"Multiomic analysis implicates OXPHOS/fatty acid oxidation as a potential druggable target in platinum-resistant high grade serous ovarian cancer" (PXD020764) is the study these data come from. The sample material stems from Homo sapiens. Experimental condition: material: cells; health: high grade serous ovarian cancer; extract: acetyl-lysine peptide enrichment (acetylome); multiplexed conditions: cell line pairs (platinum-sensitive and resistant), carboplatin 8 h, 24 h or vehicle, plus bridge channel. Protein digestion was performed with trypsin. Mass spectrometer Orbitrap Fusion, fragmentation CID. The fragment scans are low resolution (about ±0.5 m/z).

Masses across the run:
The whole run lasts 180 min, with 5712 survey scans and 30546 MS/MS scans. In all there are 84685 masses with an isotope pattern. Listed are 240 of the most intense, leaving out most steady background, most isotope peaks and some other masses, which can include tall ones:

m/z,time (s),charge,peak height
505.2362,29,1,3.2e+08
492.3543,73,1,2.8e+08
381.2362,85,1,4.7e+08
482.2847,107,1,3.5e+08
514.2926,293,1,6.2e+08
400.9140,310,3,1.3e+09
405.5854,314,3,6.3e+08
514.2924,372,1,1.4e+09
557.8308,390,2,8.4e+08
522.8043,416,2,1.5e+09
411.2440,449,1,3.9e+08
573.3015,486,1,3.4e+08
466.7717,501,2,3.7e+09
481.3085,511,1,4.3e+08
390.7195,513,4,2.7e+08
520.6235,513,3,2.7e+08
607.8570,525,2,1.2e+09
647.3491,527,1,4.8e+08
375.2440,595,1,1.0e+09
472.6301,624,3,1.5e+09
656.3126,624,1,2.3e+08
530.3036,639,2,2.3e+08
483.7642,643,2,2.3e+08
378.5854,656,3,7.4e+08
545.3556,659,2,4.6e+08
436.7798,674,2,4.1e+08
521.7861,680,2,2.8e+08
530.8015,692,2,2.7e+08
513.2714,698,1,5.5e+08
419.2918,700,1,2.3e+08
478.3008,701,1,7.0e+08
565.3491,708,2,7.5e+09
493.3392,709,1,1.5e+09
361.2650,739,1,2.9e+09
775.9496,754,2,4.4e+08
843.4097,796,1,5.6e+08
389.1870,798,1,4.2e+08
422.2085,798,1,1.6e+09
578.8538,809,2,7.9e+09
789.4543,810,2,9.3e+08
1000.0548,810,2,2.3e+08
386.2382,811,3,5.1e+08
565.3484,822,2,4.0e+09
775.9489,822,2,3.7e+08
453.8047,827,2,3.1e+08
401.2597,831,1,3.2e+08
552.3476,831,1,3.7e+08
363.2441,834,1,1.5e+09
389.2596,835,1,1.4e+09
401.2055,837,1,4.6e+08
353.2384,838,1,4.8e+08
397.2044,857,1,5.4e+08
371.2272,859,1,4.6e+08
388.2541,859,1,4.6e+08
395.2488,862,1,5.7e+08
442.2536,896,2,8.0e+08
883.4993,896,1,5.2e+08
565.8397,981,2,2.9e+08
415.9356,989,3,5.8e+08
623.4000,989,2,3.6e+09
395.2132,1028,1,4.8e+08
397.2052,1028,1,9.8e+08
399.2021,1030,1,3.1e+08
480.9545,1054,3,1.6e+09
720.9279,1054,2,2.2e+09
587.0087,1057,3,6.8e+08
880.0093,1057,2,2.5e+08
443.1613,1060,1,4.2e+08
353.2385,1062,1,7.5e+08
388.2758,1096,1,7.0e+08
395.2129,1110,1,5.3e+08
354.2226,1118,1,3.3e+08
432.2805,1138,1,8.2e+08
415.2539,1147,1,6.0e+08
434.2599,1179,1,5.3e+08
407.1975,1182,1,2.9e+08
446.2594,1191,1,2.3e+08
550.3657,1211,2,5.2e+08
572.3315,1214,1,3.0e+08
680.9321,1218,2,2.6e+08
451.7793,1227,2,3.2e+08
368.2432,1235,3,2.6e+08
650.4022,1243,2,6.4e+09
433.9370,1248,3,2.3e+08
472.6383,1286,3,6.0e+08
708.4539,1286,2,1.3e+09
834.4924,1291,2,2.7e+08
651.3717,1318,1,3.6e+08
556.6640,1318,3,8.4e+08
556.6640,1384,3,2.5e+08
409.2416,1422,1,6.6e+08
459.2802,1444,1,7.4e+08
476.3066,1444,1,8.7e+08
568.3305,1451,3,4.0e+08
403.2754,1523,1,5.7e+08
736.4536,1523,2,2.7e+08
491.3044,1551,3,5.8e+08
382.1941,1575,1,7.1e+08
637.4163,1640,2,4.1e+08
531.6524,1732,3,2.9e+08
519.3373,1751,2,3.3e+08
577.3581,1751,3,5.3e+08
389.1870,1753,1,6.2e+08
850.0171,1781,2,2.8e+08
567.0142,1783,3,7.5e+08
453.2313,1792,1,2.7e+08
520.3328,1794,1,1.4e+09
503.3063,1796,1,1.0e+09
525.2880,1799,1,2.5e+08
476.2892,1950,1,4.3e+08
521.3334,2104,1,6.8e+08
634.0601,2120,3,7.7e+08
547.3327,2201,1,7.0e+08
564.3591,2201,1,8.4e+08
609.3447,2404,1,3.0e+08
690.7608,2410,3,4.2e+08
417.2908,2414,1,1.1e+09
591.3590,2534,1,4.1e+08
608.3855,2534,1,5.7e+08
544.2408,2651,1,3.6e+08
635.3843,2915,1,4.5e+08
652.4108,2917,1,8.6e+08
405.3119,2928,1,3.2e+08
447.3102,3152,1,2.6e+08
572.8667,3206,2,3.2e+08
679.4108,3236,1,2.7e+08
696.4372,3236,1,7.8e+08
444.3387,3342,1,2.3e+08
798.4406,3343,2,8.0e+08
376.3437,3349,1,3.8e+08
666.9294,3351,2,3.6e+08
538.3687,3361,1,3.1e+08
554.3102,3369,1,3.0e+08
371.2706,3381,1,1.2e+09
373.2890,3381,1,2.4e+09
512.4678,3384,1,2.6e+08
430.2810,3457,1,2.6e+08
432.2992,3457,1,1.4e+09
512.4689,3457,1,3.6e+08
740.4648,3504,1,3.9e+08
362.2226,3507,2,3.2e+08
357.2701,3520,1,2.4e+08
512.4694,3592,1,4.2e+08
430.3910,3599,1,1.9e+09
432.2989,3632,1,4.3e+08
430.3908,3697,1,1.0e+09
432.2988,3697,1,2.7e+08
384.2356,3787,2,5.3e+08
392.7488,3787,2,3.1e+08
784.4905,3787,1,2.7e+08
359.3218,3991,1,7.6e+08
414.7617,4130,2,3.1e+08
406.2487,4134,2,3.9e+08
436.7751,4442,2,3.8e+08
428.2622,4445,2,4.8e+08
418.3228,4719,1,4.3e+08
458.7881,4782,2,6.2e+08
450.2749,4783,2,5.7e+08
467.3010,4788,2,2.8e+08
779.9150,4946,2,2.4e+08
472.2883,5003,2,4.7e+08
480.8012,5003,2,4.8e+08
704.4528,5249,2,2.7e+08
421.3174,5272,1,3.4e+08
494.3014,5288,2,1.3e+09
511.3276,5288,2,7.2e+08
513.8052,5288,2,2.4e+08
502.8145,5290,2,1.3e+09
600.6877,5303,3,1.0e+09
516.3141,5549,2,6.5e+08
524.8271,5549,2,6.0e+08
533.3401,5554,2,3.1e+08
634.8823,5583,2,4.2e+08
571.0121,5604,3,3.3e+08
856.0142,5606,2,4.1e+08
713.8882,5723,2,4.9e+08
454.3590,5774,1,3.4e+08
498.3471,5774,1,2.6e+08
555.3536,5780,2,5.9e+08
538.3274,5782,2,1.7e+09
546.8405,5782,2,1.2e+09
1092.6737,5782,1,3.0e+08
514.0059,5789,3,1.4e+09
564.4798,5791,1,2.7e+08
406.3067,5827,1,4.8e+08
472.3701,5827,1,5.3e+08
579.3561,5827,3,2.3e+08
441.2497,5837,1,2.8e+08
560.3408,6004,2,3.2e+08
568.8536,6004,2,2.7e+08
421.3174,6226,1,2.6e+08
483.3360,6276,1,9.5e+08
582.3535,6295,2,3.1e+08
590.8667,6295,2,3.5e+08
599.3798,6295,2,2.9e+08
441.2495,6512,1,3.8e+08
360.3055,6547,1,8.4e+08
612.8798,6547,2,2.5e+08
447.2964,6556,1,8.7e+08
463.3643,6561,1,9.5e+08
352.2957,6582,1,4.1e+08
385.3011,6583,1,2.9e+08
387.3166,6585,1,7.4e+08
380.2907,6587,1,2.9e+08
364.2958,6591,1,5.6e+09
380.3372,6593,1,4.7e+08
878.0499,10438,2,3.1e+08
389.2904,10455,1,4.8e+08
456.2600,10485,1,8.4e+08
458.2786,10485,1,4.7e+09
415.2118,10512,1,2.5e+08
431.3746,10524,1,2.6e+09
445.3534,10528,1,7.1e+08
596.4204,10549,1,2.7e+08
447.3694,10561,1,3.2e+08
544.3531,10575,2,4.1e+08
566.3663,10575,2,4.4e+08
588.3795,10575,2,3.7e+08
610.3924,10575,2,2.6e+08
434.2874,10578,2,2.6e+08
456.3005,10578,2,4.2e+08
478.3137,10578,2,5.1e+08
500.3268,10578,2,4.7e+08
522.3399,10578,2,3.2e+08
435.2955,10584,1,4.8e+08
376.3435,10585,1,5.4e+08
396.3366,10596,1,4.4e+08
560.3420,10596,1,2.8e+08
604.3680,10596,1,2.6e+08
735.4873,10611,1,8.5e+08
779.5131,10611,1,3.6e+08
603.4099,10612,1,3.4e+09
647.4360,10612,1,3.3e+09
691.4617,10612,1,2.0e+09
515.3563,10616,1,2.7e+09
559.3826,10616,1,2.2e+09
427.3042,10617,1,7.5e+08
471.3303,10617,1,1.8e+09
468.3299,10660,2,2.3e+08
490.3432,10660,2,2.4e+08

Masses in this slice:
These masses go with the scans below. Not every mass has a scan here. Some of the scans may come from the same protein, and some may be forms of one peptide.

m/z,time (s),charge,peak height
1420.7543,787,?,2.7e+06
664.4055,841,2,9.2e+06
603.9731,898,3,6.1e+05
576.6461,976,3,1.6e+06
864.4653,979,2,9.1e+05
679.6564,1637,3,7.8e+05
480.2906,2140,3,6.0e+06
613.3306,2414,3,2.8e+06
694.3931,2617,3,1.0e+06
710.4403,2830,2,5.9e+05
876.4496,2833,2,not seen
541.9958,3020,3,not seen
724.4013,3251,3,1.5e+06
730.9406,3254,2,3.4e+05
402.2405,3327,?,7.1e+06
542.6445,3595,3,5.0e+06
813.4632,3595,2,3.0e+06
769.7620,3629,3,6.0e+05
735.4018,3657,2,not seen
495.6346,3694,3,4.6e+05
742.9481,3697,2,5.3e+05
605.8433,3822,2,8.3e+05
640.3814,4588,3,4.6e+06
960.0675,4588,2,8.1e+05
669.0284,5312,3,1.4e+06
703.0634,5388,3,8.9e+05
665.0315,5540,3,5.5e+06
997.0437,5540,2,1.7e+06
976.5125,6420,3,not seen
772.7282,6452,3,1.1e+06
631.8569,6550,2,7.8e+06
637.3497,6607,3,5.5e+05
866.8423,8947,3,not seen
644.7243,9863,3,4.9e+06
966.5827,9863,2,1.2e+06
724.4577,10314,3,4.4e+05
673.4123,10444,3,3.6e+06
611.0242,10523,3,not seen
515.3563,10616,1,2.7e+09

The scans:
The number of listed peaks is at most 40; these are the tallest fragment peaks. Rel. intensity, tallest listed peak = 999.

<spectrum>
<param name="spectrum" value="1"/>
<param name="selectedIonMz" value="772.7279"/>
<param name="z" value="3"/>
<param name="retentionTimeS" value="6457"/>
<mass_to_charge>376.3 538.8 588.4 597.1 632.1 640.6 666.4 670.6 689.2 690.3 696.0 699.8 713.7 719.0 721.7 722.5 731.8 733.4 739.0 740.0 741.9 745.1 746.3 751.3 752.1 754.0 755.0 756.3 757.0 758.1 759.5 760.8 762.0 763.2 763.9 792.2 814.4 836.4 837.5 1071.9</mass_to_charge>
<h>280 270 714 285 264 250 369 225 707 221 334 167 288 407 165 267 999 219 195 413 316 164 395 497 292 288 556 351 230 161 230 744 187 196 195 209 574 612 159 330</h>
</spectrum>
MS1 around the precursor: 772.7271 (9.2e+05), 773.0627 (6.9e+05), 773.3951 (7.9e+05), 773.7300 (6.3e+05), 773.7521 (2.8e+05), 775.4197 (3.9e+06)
Hits:
1) [TMT6plex]-TVNTFSQSVSSLFGEDNVR | 75%
2) anything else | 25%
Protein: BRI3-binding protein (BRI3BP, Q8WY22), if the peptide is right
Peaks accounted for:
* 588.4 = b9-H2O²⁺
* 597.1 = b9²⁺
* 632.1 = y5
* 640.6 = b10²⁺
* 689.2 = y6
* 690.3 = y6 iso1
* 731.8 = b12-H2O²⁺
* 763.2 = y14²⁺
* 792.2 = b5
* 814.4 = b13²⁺
* 836.4 = y7 or y15²⁺
* 1071.9 = b18²⁺

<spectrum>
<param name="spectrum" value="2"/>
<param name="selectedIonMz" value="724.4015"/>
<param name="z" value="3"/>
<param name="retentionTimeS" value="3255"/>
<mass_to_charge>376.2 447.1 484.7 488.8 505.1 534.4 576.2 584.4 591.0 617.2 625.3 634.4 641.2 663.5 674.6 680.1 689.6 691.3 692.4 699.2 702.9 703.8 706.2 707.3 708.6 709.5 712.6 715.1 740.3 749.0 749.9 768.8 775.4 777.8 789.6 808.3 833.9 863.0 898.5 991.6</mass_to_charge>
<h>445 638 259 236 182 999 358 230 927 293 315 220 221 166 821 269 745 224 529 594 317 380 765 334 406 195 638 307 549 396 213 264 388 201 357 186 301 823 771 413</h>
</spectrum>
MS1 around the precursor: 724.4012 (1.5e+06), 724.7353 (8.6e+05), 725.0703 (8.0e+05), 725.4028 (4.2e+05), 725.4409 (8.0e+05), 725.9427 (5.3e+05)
Hits:
1) [TMT6plex]-DLNHVC[Carbamidomethyl]VISETGK[Acetyl]AK[TMT6plex] | 99%
Protein: Hypoxanthine-guanine phosphoribosyltransferase (HPRT1, P00492)
Peaks accounted for:
* 376.2 = y1
* 447.1 = y2
* 484.7 = b6²⁺
* 534.4 = b7²⁺
* 591.0 = b8²⁺
* 617.2 = y3
* 634.4 = b9²⁺
* 674.6 = y4
* 691.3 = b4-H2O
* 699.2 = b10²⁺
* 768.8 = b12-H2O²⁺
* 775.4 = y5
* 777.8 = b12²⁺
* 808.3 = b5
* 863.0 = b13²⁺
* 898.5 = b14²⁺
* 991.6 = y7

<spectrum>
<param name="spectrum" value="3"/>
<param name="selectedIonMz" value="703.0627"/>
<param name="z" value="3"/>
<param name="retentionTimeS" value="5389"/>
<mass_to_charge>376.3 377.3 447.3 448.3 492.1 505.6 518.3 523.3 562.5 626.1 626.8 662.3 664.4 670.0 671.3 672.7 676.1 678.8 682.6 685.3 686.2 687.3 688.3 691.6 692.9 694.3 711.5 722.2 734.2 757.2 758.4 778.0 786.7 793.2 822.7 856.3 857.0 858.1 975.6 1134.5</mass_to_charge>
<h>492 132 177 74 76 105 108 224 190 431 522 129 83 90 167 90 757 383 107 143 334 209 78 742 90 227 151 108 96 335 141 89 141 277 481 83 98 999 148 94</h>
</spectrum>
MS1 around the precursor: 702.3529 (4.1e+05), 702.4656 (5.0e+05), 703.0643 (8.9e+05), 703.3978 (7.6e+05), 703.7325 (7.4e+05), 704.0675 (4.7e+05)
Hits:
1) [TMT6plex]-RSPYNYLQVAYFK[TMT6plex] | 99%
Protein: Prolyl 3-hydroxylase 1 (P3H1, Q32P28)
Peaks accounted for:
* 376.3 = y1
* 377.3 = y1 iso1
* 505.6 = b6²⁺
* 523.3 = y2
* 562.5 = b7²⁺
* 626.8 = b8²⁺
* 676.1 = b9²⁺
* 686.2 = y3
* 711.5 = b10²⁺
* 757.2 = y4
* 758.4 = y4 iso1
* 793.2 = b11²⁺
* 856.3 = y5

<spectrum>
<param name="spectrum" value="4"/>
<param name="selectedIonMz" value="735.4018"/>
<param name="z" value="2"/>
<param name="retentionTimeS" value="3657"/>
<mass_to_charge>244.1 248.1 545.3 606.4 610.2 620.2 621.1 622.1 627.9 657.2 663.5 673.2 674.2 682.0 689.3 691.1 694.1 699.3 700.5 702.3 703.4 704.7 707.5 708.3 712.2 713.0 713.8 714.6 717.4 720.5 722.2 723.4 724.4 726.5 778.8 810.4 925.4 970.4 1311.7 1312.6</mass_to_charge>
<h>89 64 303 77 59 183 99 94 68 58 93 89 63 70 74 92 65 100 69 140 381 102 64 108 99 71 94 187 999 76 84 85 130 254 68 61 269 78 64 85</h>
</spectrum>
Hits:
1) [TMT6plex]-GNVYFDLK[Acetyl]SR | 90%
Protein: Probable cysteine--tRNA ligase, mitochondrial (CARS2, Q9HA77)
Peaks accounted for:
* 244.1 = y2-H2O
* 545.3 = y4
* 663.5 = b4
* 726.5 = precursor-H2O²⁺
* 810.4 = b5
* 925.4 = b6
* 970.4 = y7

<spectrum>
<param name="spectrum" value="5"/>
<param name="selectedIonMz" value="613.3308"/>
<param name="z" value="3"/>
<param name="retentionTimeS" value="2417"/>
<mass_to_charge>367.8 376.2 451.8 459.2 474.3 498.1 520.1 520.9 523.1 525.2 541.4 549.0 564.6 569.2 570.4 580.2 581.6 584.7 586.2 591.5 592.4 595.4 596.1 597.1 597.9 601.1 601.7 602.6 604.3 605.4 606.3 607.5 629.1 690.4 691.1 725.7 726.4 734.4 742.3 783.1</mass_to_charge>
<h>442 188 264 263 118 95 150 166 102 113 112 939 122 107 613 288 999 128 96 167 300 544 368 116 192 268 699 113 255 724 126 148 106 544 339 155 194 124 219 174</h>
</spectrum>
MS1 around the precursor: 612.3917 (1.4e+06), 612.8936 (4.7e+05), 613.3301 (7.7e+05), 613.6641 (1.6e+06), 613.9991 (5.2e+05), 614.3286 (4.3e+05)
Hits:
1) [Acetyl]-SSGNAK[Acetyl]IGHPAPNFK[TMT6plex] | 99%
Protein: Peroxiredoxin-1 (PRDX1, Q06830)
Peaks accounted for:
* 367.8 = y4²⁺
* 376.2 = y1
* 459.2 = b5
* 523.1 = y2
* 549.0 = y8²⁺
* 570.4 = y14³⁺
* 601.7 = b12²⁺
* 605.4 = y9²⁺
* 607.5 = precursor-H2O³⁺
* 629.1 = b6
* 690.4 = y10²⁺
* 734.4 = y4
* 742.3 = b7
* 783.1 = y12²⁺

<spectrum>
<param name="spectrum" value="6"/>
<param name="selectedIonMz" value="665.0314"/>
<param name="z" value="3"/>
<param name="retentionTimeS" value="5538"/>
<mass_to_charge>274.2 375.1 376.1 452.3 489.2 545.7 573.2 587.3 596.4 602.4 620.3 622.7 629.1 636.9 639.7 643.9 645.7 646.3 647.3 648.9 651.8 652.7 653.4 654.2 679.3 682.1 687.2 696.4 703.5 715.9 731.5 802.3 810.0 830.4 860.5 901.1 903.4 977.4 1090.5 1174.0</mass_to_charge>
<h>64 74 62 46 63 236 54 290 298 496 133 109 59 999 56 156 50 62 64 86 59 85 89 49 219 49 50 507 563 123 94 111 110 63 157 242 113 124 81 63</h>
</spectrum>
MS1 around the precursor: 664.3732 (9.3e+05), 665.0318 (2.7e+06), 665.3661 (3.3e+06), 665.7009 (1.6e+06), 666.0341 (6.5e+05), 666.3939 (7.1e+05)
Hits:
1) [TMT6plex]-ALADDDFLTVTGK[Acetyl]TVR | 99%
Protein: DNA replication licensing factor MCM4 (MCM4, P33991)
Peaks accounted for:
* 274.2 = y2
* 375.1 = y3
* 452.3 = y8²⁺
* 545.7 = b8²⁺
* 587.3 = b9-H2O²⁺
* 596.4 = b9²⁺
* 602.4 = y5
* 636.9 = b10-H2O²⁺
* 639.7 = y11²⁺
* 645.7 = b10²⁺
* 696.4 = b11²⁺
* 703.5 = y6
* 715.9 = b12-H2O²⁺
* 802.3 = y7
* 810.0 = b13²⁺
* 830.4 = b6
* 860.5 = b14²⁺
* 901.1 = b15-H2O²⁺
* 903.4 = y8
* 977.4 = b7
* 1090.5 = b8

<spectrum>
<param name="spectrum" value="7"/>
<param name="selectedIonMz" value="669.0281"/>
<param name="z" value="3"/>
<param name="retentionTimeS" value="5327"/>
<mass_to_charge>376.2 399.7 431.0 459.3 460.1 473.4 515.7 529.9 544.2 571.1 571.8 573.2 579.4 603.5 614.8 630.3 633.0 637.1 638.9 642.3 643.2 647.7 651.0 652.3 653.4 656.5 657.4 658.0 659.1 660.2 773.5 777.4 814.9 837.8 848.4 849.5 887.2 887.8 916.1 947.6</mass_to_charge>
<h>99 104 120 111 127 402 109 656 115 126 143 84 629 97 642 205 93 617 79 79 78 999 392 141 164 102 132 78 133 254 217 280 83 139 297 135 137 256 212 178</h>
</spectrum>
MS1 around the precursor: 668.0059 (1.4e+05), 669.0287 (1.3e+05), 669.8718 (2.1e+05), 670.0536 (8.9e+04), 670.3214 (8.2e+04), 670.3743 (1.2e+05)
Hits:
1) [TMT6plex]-THSDQFLVAFK[Acetyl]EVGR | 99%
Protein: ATP synthase F(1) complex subunit gamma, mitochondrial (ATP5F1C, P36542)
Peaks accounted for:
* 399.7 = b5²⁺
* 460.1 = y4
* 473.4 = b6²⁺
* 529.9 = b7²⁺
* 579.4 = b8²⁺
* 614.8 = b9²⁺
* 630.3 = y5
* 642.3 = a4
* 652.3 = b4-H2O
* 773.5 = b11²⁺
* 777.4 = y6
* 837.8 = y14²⁺ or b12²⁺
* 848.4 = y7
* 849.5 = y7 iso1
* 916.1 = b14²⁺
* 947.6 = y8

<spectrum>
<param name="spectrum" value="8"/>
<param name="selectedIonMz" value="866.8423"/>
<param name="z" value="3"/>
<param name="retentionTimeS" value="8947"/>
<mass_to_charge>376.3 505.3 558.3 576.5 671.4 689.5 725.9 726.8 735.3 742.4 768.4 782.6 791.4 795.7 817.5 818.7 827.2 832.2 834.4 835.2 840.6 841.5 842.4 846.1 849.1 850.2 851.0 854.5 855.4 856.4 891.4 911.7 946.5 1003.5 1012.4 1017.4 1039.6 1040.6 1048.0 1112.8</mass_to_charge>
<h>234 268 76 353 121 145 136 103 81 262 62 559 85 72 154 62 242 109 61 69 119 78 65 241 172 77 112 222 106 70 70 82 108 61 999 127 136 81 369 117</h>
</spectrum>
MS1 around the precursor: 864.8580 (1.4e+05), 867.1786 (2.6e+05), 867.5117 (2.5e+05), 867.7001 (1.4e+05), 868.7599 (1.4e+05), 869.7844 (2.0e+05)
Hits:
1) [TMT6plex]-GGTILAPTVSAK[Acetyl]TIAEQLAEK[TMT6plex] | 99%
Protein: Probable ATP-dependent RNA helicase DDX46 (DDX46, Q7L014)
Peaks accounted for:
* 376.3 = y1
* 505.3 = y2
* 576.5 = y3
* 671.4 = b5
* 689.5 = y4
* 725.9 = b13-H2O²⁺
* 735.3 = b13²⁺
* 742.4 = b6
* 782.6 = b14-H2O²⁺
* 791.4 = b14²⁺
* 817.5 = y5
* 818.7 = y5 iso1
* 827.2 = b15²⁺
* 891.4 = b16²⁺
* 946.5 = y6
* 1012.4 = b18²⁺
* 1017.4 = y7
* 1039.6 = b9
* 1040.6 = b9 iso1
* 1048.0 = b19²⁺

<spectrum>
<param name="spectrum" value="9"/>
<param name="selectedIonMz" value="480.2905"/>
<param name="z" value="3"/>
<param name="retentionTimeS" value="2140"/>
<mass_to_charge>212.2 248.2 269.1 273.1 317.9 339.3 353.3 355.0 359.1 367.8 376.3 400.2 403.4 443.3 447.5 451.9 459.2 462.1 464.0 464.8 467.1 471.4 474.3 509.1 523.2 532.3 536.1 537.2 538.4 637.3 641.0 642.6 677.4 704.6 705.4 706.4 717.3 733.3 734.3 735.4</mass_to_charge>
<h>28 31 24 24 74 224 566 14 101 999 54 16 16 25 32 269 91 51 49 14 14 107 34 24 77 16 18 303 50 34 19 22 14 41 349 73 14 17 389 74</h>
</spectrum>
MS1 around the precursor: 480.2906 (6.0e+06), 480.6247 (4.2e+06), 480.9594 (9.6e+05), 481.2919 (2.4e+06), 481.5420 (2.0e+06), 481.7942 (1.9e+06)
Against scan 5, the neutral mass is about 399.12 Da lighter. The peaks in common include that scan's y1, y2, y4 and y4²⁺.
Hits:
1) [TMT6plex]-IGHPAPNFK[TMT6plex] | 99%
Protein: Peroxiredoxin-1 (PRDX1, Q06830)
Peaks accounted for:
* 269.1 = b3²⁺
* 353.3 = b5²⁺
* 359.1 = y1-NH3 or y4-NH3²⁺
* 367.8 = y4²⁺
* 376.3 = y1
* 400.2 = b2
* 451.9 = y6²⁺
* 459.2 = b7²⁺
* 523.2 = y2
* 537.2 = b3
* 538.4 = b3 iso1
* 637.3 = y3
* 705.4 = b5
* 706.4 = b5 iso1
* 734.3 = y4
* 735.4 = y4 iso1

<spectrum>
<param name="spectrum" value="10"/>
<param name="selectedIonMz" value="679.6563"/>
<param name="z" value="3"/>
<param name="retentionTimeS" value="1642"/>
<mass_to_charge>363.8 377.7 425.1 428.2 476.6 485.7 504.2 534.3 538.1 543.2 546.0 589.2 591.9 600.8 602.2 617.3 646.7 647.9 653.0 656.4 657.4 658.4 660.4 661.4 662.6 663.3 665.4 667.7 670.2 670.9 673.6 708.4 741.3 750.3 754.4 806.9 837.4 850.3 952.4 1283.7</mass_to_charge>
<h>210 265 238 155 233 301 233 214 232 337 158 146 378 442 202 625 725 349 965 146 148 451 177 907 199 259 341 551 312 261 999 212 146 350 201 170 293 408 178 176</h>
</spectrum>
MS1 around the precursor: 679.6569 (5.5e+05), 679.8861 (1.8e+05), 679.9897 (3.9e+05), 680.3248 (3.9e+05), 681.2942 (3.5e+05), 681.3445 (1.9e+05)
Hits:
1) [TMT6plex]-NC[Carbamidomethyl]IHTDDDEK[Acetyl]ISYR | 99%
Protein: Sulfide:quinone oxidoreductase, mitochondrial (SQOR, Q9Y6N5)
Peaks accounted for:
* 377.7 = b4²⁺
* 425.1 = y3
* 428.2 = b5²⁺
* 476.6 = y7²⁺
* 485.7 = b6²⁺
* 504.2 = b2
* 534.3 = y8²⁺ or b7-H2O²⁺
* 538.1 = y4
* 543.2 = b7²⁺
* 589.2 = a3
* 591.9 = y9²⁺
* 600.8 = b8²⁺
* 617.3 = b3
* 656.4 = b9-H2O²⁺
* 665.4 = b9²⁺
* 673.6 = precursor-H2O³⁺
* 708.4 = y5
* 741.3 = b10-H2O²⁺
* 750.3 = b10²⁺
* 754.4 = b4
* 806.9 = b11²⁺
* 837.4 = y6
* 850.3 = b12²⁺
* 952.4 = y7
* 1283.7 = y10

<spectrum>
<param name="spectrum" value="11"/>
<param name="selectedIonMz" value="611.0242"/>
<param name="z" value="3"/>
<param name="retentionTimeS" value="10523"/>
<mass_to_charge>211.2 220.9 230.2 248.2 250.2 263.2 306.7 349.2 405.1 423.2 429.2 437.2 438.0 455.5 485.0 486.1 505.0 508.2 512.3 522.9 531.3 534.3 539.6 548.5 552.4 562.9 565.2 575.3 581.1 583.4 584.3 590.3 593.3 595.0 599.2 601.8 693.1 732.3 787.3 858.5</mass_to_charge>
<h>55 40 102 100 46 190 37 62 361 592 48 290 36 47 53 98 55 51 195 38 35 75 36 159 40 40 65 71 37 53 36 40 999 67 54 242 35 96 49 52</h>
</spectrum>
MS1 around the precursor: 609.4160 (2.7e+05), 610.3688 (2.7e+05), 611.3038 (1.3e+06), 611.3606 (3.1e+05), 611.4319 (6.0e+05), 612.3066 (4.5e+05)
Hits:
1) [TMT6plex]-ILYLIQAWAHAFR | 90%
Protein: Hepatocyte growth factor-regulated tyrosine kinase substrate (HGS, O14964)
Peaks accounted for:
* 263.2 = y6³⁺
* 405.1 = y10³⁺
* 423.2 = b5²⁺
* 512.3 = y4-H2O
* 522.9 = b7²⁺
* 732.3 = b4
* 787.3 = y6
* 858.5 = y7

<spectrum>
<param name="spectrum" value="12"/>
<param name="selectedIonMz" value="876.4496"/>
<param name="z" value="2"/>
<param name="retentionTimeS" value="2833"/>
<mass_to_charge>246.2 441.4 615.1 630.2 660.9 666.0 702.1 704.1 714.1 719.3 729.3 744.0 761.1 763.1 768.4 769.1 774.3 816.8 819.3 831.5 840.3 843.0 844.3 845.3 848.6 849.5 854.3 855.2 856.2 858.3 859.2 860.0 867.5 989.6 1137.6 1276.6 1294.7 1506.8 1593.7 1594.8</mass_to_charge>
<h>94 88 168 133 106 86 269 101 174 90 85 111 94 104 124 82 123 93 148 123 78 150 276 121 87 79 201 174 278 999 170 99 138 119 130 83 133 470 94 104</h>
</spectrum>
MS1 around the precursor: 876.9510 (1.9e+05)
Hits:
1) [TMT6plex]-QQEGFK[Acetyl]GTFPDAR | 90%
Protein: Non-POU domain-containing octamer-binding protein (NONO, Q15233)
Peaks accounted for:
* 246.2 = y2
* 615.1 = b3
* 819.3 = b5
* 867.5 = precursor-H2O²⁺
* 989.6 = b6
* 1137.6 = y10
* 1276.6 = b9-H2O
* 1294.7 = b9
* 1506.8 = b11

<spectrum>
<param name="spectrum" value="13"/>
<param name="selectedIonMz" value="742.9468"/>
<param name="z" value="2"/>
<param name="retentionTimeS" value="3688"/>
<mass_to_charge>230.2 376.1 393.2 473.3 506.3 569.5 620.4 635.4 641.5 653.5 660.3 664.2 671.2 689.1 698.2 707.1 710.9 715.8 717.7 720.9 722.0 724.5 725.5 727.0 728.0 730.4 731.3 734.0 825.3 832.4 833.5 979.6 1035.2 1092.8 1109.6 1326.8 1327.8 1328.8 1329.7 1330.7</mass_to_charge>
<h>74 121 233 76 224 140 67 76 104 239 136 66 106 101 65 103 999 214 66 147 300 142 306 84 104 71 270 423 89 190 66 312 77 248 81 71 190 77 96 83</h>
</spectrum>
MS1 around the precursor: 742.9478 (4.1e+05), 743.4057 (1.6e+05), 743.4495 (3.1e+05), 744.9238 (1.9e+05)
Hits:
1) [TMT6plex]-YIFTANK[Acetyl]K[TMT6plex] | 99%
Protein: Mediator of RNA polymerase II transcription subunit 13-like (MED13L, Q71F56)
Peaks accounted for:
* 376.1 = y1
* 393.2 = b1
* 506.3 = b2
* 635.4 = b3-H2O
* 653.5 = b3
* 660.3 = y3
* 731.3 = y4
* 734.0 = precursor-H2O²⁺
* 825.3 = b5
* 832.4 = y5
* 833.5 = y5 iso1
* 979.6 = y6
* 1092.8 = y7
* 1109.6 = b7

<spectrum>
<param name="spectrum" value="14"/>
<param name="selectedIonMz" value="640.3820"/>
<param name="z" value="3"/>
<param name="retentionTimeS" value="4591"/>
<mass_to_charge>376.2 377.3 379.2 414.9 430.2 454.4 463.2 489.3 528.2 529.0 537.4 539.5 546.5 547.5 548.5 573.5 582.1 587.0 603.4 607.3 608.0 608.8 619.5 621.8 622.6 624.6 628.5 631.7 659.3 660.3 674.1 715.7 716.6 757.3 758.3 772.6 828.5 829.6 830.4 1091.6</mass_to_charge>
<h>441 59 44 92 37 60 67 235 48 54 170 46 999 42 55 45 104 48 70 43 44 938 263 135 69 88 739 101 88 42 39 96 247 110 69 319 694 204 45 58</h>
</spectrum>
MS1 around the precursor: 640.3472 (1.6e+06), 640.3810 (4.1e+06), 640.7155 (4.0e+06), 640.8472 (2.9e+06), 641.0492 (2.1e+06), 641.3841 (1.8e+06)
Hits:
1) [TMT6plex]-EITALAPSTM[Oxidation]K[Acetyl]IK[TMT6plex] | 99%
Protein: Actin, cytoplasmic 2 (ACTG1, P63261) (or a close relative)
Peaks accounted for:
* 376.2 = y1
* 377.3 = y1 iso1
* 414.9 = b6²⁺
* 463.2 = b7²⁺
* 489.3 = y2
* 537.4 = y7-H2O²⁺
* 546.5 = y7²⁺
* 582.1 = y8²⁺
* 621.8 = b10-H2O²⁺
* 659.3 = y3
* 660.3 = y3 iso1
* 674.1 = y10²⁺
* 715.7 = b11²⁺ or y11-H2O²⁺
* 757.3 = b5
* 758.3 = b5 iso1
* 772.6 = b12²⁺
* 828.5 = b6
* 829.6 = b6 iso1
* 1091.6 = y7

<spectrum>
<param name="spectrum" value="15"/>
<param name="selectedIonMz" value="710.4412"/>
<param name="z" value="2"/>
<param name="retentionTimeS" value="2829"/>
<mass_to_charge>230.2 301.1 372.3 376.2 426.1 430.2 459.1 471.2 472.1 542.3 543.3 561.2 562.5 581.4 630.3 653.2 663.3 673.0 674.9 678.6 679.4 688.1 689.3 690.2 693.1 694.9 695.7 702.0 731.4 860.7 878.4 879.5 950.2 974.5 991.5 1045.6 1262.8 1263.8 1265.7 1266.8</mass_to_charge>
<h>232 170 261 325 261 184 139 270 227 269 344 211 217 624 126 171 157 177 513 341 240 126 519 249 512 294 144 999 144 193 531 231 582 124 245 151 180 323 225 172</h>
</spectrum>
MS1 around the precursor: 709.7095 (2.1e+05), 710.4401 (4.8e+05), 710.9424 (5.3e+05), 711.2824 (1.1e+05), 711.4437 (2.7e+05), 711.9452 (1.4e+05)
Hits:
1) [TMT6plex]-AAVAFK[Acetyl]NAK[TMT6plex] | 99%
Protein: Gamma-soluble NSF attachment protein (NAPG, Q99747)
Peaks accounted for:
* 301.1 = b1
* 372.3 = b2
* 376.2 = y1
* 430.2 = y2-NH3 or b6²⁺
* 471.2 = b3
* 542.3 = b4
* 543.3 = y3-H2O
* 561.2 = y3
* 689.3 = b5
* 690.2 = b5 iso1
* 731.4 = y4
* 878.4 = y5
* 879.5 = y5 iso1

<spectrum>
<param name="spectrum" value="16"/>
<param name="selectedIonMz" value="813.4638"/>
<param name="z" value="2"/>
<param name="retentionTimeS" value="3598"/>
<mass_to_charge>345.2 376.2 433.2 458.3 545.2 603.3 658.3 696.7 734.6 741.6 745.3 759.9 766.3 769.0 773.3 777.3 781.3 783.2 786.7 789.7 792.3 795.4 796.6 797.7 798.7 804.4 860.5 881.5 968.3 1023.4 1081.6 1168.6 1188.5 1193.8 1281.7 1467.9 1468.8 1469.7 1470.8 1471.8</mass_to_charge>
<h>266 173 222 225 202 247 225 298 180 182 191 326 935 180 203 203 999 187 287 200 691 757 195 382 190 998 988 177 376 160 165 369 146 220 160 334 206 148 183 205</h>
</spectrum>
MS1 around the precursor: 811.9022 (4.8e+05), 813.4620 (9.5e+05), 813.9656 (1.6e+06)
Hits:
1) [TMT6plex]-DISLSDYK[Acetyl]GK[TMT6plex] | 99%
Protein: Peroxiredoxin-1 (PRDX1, Q06830)
Peaks accounted for:
* 345.2 = b1
* 376.2 = y1
* 433.2 = y2
* 458.3 = b2
* 545.2 = b3
* 603.3 = y3
* 658.3 = b4
* 745.3 = b5
* 766.3 = y4
* 804.4 = precursor-H2O²⁺
* 860.5 = b6
* 881.5 = y5
* 968.3 = y6
* 1023.4 = b7
* 1081.6 = y7
* 1168.6 = y8
* 1193.8 = b8
* 1281.7 = y9

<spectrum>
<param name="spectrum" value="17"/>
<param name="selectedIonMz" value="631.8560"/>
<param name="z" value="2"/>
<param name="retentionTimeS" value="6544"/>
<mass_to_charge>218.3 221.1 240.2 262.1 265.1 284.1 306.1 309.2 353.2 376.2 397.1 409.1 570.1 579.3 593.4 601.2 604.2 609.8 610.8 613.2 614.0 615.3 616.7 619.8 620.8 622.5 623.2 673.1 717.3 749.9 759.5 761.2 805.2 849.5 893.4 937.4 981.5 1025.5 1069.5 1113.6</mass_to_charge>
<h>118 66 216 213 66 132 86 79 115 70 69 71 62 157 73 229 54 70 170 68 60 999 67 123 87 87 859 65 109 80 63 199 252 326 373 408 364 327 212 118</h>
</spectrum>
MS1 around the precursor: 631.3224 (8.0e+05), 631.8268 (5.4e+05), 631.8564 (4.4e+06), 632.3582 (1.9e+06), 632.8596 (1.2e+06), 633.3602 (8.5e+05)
Hits: not identified

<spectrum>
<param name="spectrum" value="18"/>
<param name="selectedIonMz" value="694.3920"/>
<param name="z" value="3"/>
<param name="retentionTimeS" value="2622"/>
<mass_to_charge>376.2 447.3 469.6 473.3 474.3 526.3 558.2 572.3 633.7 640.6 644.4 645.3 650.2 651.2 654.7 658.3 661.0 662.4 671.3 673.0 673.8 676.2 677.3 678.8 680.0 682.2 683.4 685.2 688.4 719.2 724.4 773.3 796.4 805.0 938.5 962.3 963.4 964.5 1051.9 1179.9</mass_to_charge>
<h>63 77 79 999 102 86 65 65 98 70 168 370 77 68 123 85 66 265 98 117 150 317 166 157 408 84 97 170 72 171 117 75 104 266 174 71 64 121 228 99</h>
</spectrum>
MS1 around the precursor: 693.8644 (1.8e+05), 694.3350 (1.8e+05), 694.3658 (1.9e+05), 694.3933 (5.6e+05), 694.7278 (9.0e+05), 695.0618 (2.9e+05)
Hits:
1) [TMT6plex]-EATNPPVIQEEK[Acetyl]PK[TMT6plex] with an M+1 precursor | 25%
2) [TMT6plex]-EATNPPVIQ[Deamidated]EEK[Acetyl]PK[TMT6plex] | 20%
3) anything else | 55%
Protein: Protein disulfide-isomerase A3 (PDIA3, P30101), if the peptide is right
Peaks accounted for (top candidate):
* 376.2 = y1
* 447.3 = y9³⁺
* 473.3 = y2
* 474.3 = y2 iso1
* 526.3 = b8²⁺
* 572.3 = y7²⁺
* 645.3 = b4
* 654.7 = b10²⁺
* 661.0 = y9-H2O²⁺
* 688.4 = precursor-H2O³⁺
* 724.4 = b5-H2O
* 938.5 = b7

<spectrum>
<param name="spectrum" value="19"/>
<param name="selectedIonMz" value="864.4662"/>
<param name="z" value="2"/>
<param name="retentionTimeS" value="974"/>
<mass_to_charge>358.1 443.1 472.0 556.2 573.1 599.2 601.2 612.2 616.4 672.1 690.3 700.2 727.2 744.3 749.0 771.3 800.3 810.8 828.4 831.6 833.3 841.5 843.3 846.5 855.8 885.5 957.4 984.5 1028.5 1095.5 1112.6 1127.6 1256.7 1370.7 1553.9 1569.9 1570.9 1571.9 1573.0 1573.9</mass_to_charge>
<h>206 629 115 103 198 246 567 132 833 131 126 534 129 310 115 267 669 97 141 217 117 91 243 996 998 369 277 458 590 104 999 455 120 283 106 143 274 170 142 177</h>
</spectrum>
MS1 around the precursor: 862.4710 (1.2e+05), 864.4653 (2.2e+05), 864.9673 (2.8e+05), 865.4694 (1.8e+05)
Hits:
1) [TMT6plex]-QNEVANVQPSSK[Acetyl]R | 99%
Protein: PAX-interacting protein 1 (PAXIP1, Q6ZW49)
Peaks accounted for:
* 358.1 = b1
* 472.0 = b2
* 573.1 = a3
* 599.2 = y5-NH3
* 601.2 = b3
* 616.4 = y5
* 700.2 = b4
* 727.2 = y6-NH3
* 744.3 = y6
* 771.3 = b5
* 843.3 = y7
* 855.8 = precursor-H2O²⁺
* 885.5 = b6
* 957.4 = y8
* 984.5 = b7
* 1028.5 = y9
* 1095.5 = b8-NH3
* 1112.6 = b8
* 1127.6 = y10
* 1256.7 = y11
* 1370.7 = y12
* 1553.9 = b12

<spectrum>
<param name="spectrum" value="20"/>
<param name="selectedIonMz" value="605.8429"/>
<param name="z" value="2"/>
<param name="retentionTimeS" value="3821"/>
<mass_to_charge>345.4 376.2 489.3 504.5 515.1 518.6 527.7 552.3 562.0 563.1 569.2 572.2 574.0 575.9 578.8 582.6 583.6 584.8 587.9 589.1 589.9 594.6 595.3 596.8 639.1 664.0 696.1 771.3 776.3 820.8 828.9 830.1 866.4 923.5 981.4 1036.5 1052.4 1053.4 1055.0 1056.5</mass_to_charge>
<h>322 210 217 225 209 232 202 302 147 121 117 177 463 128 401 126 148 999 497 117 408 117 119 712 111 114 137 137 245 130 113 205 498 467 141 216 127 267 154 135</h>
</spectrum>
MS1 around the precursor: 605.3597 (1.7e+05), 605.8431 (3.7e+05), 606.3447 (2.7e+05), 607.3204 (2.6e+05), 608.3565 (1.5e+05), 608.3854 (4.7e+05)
Hits:
1) [TMT6plex]-DK[Acetyl]GFGFIR | 99%
Protein: Non-POU domain-containing octamer-binding protein (NONO, Q15233)
Peaks accounted for:
* 345.4 = b1
* 515.1 = b2
* 572.2 = b3
* 596.8 = precursor-H2O²⁺
* 639.1 = y5
* 696.1 = y6
* 776.3 = b5
* 866.4 = y7
* 923.5 = b6
* 1036.5 = b7

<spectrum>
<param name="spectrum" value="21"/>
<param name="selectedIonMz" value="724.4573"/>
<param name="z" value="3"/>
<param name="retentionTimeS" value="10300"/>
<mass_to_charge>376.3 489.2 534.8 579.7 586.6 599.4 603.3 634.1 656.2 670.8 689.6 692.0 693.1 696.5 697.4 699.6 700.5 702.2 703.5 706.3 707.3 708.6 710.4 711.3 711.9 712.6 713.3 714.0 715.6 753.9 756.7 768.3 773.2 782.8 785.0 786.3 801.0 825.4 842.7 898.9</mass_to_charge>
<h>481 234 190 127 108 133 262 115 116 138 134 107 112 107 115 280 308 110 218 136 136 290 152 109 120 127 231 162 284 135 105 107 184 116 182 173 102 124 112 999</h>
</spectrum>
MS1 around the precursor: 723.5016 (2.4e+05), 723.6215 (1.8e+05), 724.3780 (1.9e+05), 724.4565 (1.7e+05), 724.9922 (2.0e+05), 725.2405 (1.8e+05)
Hits:
1) [TMT6plex]-LVTLPVSFAQLK[Acetyl]NLK[TMT6plex] | 90%
Protein: Leucine-rich repeat-containing protein 59 (LRRC59, Q96AG4)
Peaks accounted for:
* 376.3 = y1
* 489.2 = y2
* 603.3 = y3
* 656.2 = b4
* 773.2 = y4
* 785.0 = b12²⁺
* 898.9 = b14²⁺

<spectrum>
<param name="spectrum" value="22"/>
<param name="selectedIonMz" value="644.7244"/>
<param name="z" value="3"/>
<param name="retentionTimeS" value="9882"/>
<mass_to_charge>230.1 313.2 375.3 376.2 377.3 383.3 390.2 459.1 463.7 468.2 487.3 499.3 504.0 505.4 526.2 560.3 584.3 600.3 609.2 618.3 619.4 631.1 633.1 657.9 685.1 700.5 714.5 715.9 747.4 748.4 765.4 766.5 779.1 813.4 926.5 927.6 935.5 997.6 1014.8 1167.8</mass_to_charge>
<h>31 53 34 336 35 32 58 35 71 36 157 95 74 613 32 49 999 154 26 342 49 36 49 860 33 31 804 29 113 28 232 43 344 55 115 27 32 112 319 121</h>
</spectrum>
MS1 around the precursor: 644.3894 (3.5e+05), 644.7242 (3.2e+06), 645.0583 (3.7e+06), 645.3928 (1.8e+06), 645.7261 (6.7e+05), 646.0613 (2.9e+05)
Hits:
1) [TMT6plex]-LNNELLAK[Acetyl]FLEK[TMT6plex] | 99%
Protein: Alpha-1-antiproteinase (SERPINA1, P34955, Bos taurus), a common contaminant
Peaks accounted for:
* 376.2 = y1
* 377.3 = y1 iso1
* 383.3 = y4²⁺
* 463.7 = b6²⁺
* 468.2 = y5²⁺
* 487.3 = y2-H2O
* 499.3 = b7²⁺
* 504.0 = y6²⁺
* 505.4 = y2
* 560.3 = y7²⁺
* 584.3 = b8²⁺
* 600.3 = y3-H2O
* 618.3 = y3
* 619.4 = y3 iso1
* 657.9 = b9²⁺
* 700.5 = b4
* 714.5 = b10²⁺
* 747.4 = y4-H2O
* 765.4 = y4
* 766.5 = y4 iso1
* 779.1 = b11²⁺
* 813.4 = b5
* 926.5 = b6
* 927.6 = b6 iso1
* 935.5 = y5
* 997.6 = b7
* 1167.8 = b8

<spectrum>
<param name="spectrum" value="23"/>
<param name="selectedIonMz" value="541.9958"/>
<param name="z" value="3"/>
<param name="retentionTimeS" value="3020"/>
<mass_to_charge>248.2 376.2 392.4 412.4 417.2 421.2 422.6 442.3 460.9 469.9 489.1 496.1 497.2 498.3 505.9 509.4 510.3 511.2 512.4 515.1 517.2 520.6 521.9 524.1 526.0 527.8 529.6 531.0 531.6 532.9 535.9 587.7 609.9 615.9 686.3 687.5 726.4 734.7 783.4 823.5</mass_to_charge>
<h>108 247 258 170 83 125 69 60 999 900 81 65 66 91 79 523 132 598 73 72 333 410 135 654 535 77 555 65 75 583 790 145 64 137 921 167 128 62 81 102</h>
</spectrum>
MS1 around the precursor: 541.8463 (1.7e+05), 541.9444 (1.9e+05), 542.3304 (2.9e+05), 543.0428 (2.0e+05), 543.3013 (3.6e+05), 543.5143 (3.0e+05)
Hits:
1) [TMT6plex]-IEDVPPPTK[Acetyl]K[TMT6plex] | 90%
Protein: PAX-interacting protein 1 (PAXIP1, Q6ZW49)
Peaks accounted for:
* 376.2 = y1
* 392.4 = b5²⁺
* 412.4 = y5-H2O²⁺
* 421.2 = y5²⁺
* 469.9 = y6²⁺
* 489.1 = b7²⁺
* 531.0 = b8-H2O²⁺
* 535.9 = precursor-H2O³⁺
* 615.9 = b9-H2O²⁺
* 686.3 = b4
* 687.5 = b4 iso1
* 726.4 = y4-H2O
* 783.4 = b5
* 823.5 = y5-H2O

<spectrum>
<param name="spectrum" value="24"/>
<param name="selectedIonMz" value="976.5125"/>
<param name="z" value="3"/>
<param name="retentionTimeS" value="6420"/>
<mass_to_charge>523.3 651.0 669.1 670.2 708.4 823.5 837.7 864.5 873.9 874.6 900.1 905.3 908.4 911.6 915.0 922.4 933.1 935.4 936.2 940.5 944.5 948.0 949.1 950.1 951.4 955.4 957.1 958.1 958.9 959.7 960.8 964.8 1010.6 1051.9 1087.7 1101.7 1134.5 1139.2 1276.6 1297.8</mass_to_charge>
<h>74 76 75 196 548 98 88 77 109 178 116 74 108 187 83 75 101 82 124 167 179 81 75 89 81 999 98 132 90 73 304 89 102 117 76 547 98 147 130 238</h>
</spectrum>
Hits:
1) [TMT6plex]-GDFDENLNYPEQK[Acetyl]VVTVGQFK[TMT6plex] | 90%
Protein: Vacuolar protein sorting-associated protein 29 (VPS29, Q9UBQ0)
Peaks accounted for:
* 523.3 = y2
* 708.4 = y4
* 908.4 = y6
* 911.6 = b13²⁺
* 960.8 = b14²⁺
* 1010.6 = b15²⁺
* 1051.9 = b16-H2O²⁺
* 1101.7 = b17-H2O²⁺
* 1134.5 = b8
* 1139.2 = b18²⁺
* 1276.6 = y9 or b20²⁺

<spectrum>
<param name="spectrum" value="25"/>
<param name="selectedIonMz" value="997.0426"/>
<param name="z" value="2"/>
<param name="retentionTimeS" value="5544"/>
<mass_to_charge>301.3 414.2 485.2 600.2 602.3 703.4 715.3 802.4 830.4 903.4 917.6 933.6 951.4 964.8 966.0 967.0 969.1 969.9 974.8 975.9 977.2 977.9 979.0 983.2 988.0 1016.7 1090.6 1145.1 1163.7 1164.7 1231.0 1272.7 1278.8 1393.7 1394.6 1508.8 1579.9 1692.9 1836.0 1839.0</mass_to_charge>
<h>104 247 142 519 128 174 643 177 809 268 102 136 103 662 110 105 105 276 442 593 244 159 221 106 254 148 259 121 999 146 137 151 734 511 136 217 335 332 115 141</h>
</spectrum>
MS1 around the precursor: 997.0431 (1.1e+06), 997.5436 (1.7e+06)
The same neutral mass as scan 6, in a different charge state and at about the same time. The peaks in common include scan 6's b6, b7, b8, y5, y6, y7 and y8.
Hits:
1) [TMT6plex]-ALADDDFLTVTGK[Acetyl]TVR | 99%
Protein: DNA replication licensing factor MCM4 (MCM4, P33991)
Peaks accounted for:
* 301.3 = b1
* 414.2 = b2
* 485.2 = b3
* 600.2 = b4
* 602.3 = y5
* 703.4 = y6
* 715.3 = b5
* 802.4 = y7
* 830.4 = b6
* 903.4 = y8
* 977.2 = b7
* 988.0 = precursor-H2O²⁺
* 1016.7 = y9
* 1090.6 = b8
* 1163.7 = y10
* 1164.7 = y10 iso1
* 1272.7 = b10-H2O
* 1278.8 = y11
* 1393.7 = y12
* 1394.6 = y12 iso1
* 1508.8 = y13
* 1579.9 = y14
* 1692.9 = y15

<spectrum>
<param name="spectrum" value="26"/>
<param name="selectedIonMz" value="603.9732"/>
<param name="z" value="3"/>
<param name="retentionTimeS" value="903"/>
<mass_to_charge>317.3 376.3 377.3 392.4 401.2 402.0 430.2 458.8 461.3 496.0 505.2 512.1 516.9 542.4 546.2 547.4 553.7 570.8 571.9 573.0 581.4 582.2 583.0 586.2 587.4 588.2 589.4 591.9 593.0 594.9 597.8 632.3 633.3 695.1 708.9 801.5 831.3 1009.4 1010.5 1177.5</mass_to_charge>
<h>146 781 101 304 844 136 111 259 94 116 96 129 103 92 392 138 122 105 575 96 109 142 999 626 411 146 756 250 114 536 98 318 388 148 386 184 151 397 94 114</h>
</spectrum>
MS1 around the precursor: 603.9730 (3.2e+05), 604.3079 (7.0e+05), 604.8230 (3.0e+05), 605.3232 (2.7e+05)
Hits:
1) [TMT6plex]-SASDSGC[Carbamidomethyl]DPASK[Acetyl]K[TMT6plex] | 99%
Protein: Lysine-specific demethylase 3B (KDM3B, Q7LBC6)
Peaks accounted for:
* 317.3 = b1 or y3²⁺
* 376.3 = y1
* 377.3 = y1 iso1
* 401.2 = y5²⁺
* 458.8 = y6²⁺
* 505.2 = b8²⁺
* 546.2 = y2
* 547.4 = y2 iso1
* 553.7 = b9²⁺
* 589.4 = b10²⁺
* 708.9 = b12-H2O²⁺
* 801.5 = y5
* 1009.4 = b8
* 1010.5 = b8 iso1
* 1177.5 = b10

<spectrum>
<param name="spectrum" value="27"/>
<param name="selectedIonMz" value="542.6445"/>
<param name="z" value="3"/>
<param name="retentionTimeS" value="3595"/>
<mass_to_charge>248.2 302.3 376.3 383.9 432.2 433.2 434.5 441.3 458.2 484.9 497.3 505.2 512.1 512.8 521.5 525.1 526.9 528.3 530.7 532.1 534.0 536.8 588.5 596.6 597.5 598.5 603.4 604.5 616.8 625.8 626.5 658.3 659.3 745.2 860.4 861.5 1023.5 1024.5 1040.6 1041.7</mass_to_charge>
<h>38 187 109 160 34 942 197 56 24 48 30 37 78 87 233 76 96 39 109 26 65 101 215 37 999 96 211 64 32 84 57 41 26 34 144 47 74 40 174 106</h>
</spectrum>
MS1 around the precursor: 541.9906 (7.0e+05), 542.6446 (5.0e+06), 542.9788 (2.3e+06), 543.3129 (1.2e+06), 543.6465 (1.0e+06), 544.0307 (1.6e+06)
Same neutral mass as scan 16, at another charge and at about the same time. Shared peaks include that scan's b2, b4, b5, b6, b7, y1, y2 and y3.
Hits:
1) [TMT6plex]-DISLSDYK[Acetyl]GK[TMT6plex] | 99%
Protein: Peroxiredoxin-1 (PRDX1, Q06830)
Peaks accounted for:
* 302.3 = y3²⁺
* 376.3 = y1
* 383.9 = y4²⁺
* 432.2 = y5-H2O²⁺
* 433.2 = y2
* 441.3 = y5²⁺
* 458.2 = b2
* 484.9 = y6²⁺
* 536.8 = precursor-H2O³⁺
* 588.5 = b8-H2O²⁺
* 597.5 = b8²⁺
* 603.4 = y3
* 604.5 = y3 iso1
* 616.8 = b9-H2O²⁺
* 625.8 = b9²⁺
* 658.3 = b4
* 745.2 = b5
* 860.4 = b6
* 861.5 = b6 iso1
* 1023.5 = b7
* 1024.5 = b7 iso1

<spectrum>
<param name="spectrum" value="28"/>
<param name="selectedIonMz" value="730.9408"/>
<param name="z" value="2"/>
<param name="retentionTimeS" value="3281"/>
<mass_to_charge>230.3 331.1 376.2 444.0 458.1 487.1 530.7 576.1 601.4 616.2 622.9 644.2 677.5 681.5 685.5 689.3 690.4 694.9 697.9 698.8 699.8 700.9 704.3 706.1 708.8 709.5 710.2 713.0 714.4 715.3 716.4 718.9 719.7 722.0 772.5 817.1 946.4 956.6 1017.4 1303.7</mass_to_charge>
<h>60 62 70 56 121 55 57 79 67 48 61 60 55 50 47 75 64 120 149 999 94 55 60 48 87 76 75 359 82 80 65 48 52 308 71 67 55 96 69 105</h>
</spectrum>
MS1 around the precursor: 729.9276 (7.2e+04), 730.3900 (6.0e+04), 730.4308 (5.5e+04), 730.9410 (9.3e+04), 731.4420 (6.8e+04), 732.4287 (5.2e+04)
Relative to scan 8, this peptide measures about 1137.64 Da lighter. The peaks in common include that scan's y1, y3, y4, y6 and y7.
Hits:
1) [TMT6plex]-TIAEQLAEK[TMT6plex] | 99%
Protein: Probable ATP-dependent RNA helicase DDX46 (DDX46, Q7L014)
Peaks accounted for:
* 331.1 = b1
* 376.2 = y1
* 444.0 = b2
* 576.1 = y3
* 644.2 = b4
* 689.3 = y4
* 722.0 = precursor-H2O²⁺
* 772.5 = b5
* 946.4 = y6
* 956.6 = b7
* 1017.4 = y7

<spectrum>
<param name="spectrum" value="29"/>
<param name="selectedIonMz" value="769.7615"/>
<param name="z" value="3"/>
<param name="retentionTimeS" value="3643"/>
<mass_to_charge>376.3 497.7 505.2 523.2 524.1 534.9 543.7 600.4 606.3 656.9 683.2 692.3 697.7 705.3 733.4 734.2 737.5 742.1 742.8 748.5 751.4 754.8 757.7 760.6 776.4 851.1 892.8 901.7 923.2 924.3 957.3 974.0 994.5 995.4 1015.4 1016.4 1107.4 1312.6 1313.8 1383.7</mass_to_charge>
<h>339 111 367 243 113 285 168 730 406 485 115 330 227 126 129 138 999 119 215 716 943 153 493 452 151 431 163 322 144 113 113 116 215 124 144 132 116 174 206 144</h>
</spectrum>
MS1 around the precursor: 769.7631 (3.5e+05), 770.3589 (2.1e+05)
Hits:
1) [TMT6plex]-FYMMQGIVIAMTTITK[TMT6plex] with an M+1 precursor | 65%
2) anything else | 35%
Protein: Minichromosome maintenance domain-containing protein 2 (MCMDC2, Q4G0Z9), if the peptide is right
Peaks accounted for:
* 376.3 = y1
* 600.4 = b8²⁺
* 656.9 = b9²⁺
* 683.2 = b10-H2O²⁺
* 692.3 = b10²⁺
* 757.7 = b11²⁺
* 994.5 = y7
* 995.4 = y7 iso1
* 1312.6 = b9
* 1383.7 = b10

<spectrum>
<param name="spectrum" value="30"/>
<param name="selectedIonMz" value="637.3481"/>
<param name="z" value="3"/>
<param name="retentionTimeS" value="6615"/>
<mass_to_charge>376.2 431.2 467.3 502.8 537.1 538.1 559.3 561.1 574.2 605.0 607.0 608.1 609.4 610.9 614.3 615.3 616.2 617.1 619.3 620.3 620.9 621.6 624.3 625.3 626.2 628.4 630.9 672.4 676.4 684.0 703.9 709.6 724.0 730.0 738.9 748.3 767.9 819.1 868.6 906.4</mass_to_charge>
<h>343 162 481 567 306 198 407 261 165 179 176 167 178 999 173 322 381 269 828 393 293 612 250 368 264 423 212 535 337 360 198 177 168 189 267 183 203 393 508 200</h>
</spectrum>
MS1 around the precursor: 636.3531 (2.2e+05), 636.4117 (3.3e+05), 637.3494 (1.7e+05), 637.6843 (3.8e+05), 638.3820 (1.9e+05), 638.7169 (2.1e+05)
Hits:
1) [TMT6plex]-SLNNQFASFIDK[Acetyl]VR | 90%
Protein: Keratin, type II cytoskeletal 1 (KRT1, P04264) (or a close relative), a common contaminant
Peaks accounted for:
* 502.8 = b7²⁺
* 559.3 = y4
* 610.9 = b9-H2O²⁺
* 672.4 = y5
* 676.4 = b10²⁺
* 684.0 = y11²⁺
* 819.1 = b12²⁺
* 868.6 = b13²⁺
* 906.4 = y7

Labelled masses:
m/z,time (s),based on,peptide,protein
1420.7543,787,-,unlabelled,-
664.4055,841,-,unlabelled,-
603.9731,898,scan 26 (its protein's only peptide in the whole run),[TMT6plex]-SASDSGC[Carbamidomethyl]DPASK[Acetyl]K[TMT6plex],KDM3B (rests on one peptide)
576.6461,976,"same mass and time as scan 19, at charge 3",[TMT6plex]-QNEVANVQPSSK[Acetyl]R,PAXIP1
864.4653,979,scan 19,[TMT6plex]-QNEVANVQPSSK[Acetyl]R,PAXIP1
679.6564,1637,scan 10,[TMT6plex]-NC[Carbamidomethyl]IHTDDDEK[Acetyl]ISYR,SQOR
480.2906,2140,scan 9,[TMT6plex]-IGHPAPNFK[TMT6plex],PRDX1
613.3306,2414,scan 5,[Acetyl]-SSGNAK[Acetyl]IGHPAPNFK[TMT6plex],PRDX1
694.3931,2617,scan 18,[TMT6plex]-EATNPPVIQEEK[Acetyl]PK[TMT6plex] with an M+1 precursor (only a guess),"PDIA3, if the peptide is right"
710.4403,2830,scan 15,[TMT6plex]-AAVAFK[Acetyl]NAK[TMT6plex],NAPG
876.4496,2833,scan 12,[TMT6plex]-QQEGFK[Acetyl]GTFPDAR,NONO
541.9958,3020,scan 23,[TMT6plex]-IEDVPPPTK[Acetyl]K[TMT6plex],PAXIP1
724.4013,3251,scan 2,[TMT6plex]-DLNHVC[Carbamidomethyl]VISETGK[Acetyl]AK[TMT6plex],HPRT1
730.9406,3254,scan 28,[TMT6plex]-TIAEQLAEK[TMT6plex],DDX46
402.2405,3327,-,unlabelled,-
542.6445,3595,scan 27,[TMT6plex]-DISLSDYK[Acetyl]GK[TMT6plex],PRDX1
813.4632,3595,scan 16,[TMT6plex]-DISLSDYK[Acetyl]GK[TMT6plex],PRDX1
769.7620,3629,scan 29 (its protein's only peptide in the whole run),[TMT6plex]-FYMMQGIVIAMTTITK[TMT6plex] with an M+1 precursor (uncertain),"MCMDC2, if the peptide is right (rests on one peptide)"
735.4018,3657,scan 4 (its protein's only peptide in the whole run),[TMT6plex]-GNVYFDLK[Acetyl]SR,CARS2 (rests on one peptide)
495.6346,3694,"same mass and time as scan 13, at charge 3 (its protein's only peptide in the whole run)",[TMT6plex]-YIFTANK[Acetyl]K[TMT6plex],MED13L (rests on one peptide)
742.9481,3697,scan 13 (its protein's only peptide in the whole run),[TMT6plex]-YIFTANK[Acetyl]K[TMT6plex],MED13L (rests on one peptide)
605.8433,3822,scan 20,[TMT6plex]-DK[Acetyl]GFGFIR,NONO
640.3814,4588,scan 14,[TMT6plex]-EITALAPSTM[Oxidation]K[Acetyl]IK[TMT6plex],ACTG1 (or a close relative)
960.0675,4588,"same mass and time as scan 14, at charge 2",[TMT6plex]-EITALAPSTM[Oxidation]K[Acetyl]IK[TMT6plex],ACTG1 (or a close relative)
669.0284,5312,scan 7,[TMT6plex]-THSDQFLVAFK[Acetyl]EVGR,ATP5F1C
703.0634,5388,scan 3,[TMT6plex]-RSPYNYLQVAYFK[TMT6plex],P3H1
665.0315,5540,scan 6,[TMT6plex]-ALADDDFLTVTGK[Acetyl]TVR,MCM4
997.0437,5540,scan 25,[TMT6plex]-ALADDDFLTVTGK[Acetyl]TVR,MCM4
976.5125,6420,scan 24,[TMT6plex]-GDFDENLNYPEQK[Acetyl]VVTVGQFK[TMT6plex],VPS29
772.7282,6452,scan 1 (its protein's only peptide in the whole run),[TMT6plex]-TVNTFSQSVSSLFGEDNVR (uncertain),"BRI3BP, if the peptide is right (rests on one peptide)"
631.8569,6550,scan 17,unlabelled,-
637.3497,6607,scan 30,[TMT6plex]-SLNNQFASFIDK[Acetyl]VR,"KRT1 (or a close relative), a contaminant"
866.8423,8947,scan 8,[TMT6plex]-GGTILAPTVSAK[Acetyl]TIAEQLAEK[TMT6plex],DDX46
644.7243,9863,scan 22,[TMT6plex]-LNNELLAK[Acetyl]FLEK[TMT6plex],"SERPINA1 of Bos taurus, a contaminant"
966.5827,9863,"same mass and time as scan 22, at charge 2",[TMT6plex]-LNNELLAK[Acetyl]FLEK[TMT6plex],"SERPINA1 of Bos taurus, a contaminant"
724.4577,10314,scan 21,[TMT6plex]-LVTLPVSFAQLK[Acetyl]NLK[TMT6plex],LRRC59
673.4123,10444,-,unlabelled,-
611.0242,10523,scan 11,[TMT6plex]-ILYLIQAWAHAFR,HGS
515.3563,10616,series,"probably an ethoxylated polymer, in a series 44.026 Da apart in neutral mass",-

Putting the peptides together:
- Scans 5, 9, 16 and 27: 3 peptides of Peroxiredoxin-1 (PRDX1, Q06830). These scans cover residues 2-16 and 28-37 of its 199 residues.
- Scans 8 and 28: 2 peptides of Probable ATP-dependent RNA helicase DDX46 (DDX46, Q7L014). These scans cover residues 883-903 of its 1031 residues.
- Scans 12 and 20: 2 peptides of Non-POU domain-containing octamer-binding protein (NONO, Q15233). These scans cover residues 108-115 and 366-378 of its 471 residues.
- Scans 19 and 23: 2 peptides of PAX-interacting protein 1 (PAXIP1, Q6ZW49). These scans cover residues 836-848 and 851-860 of its 1069 residues.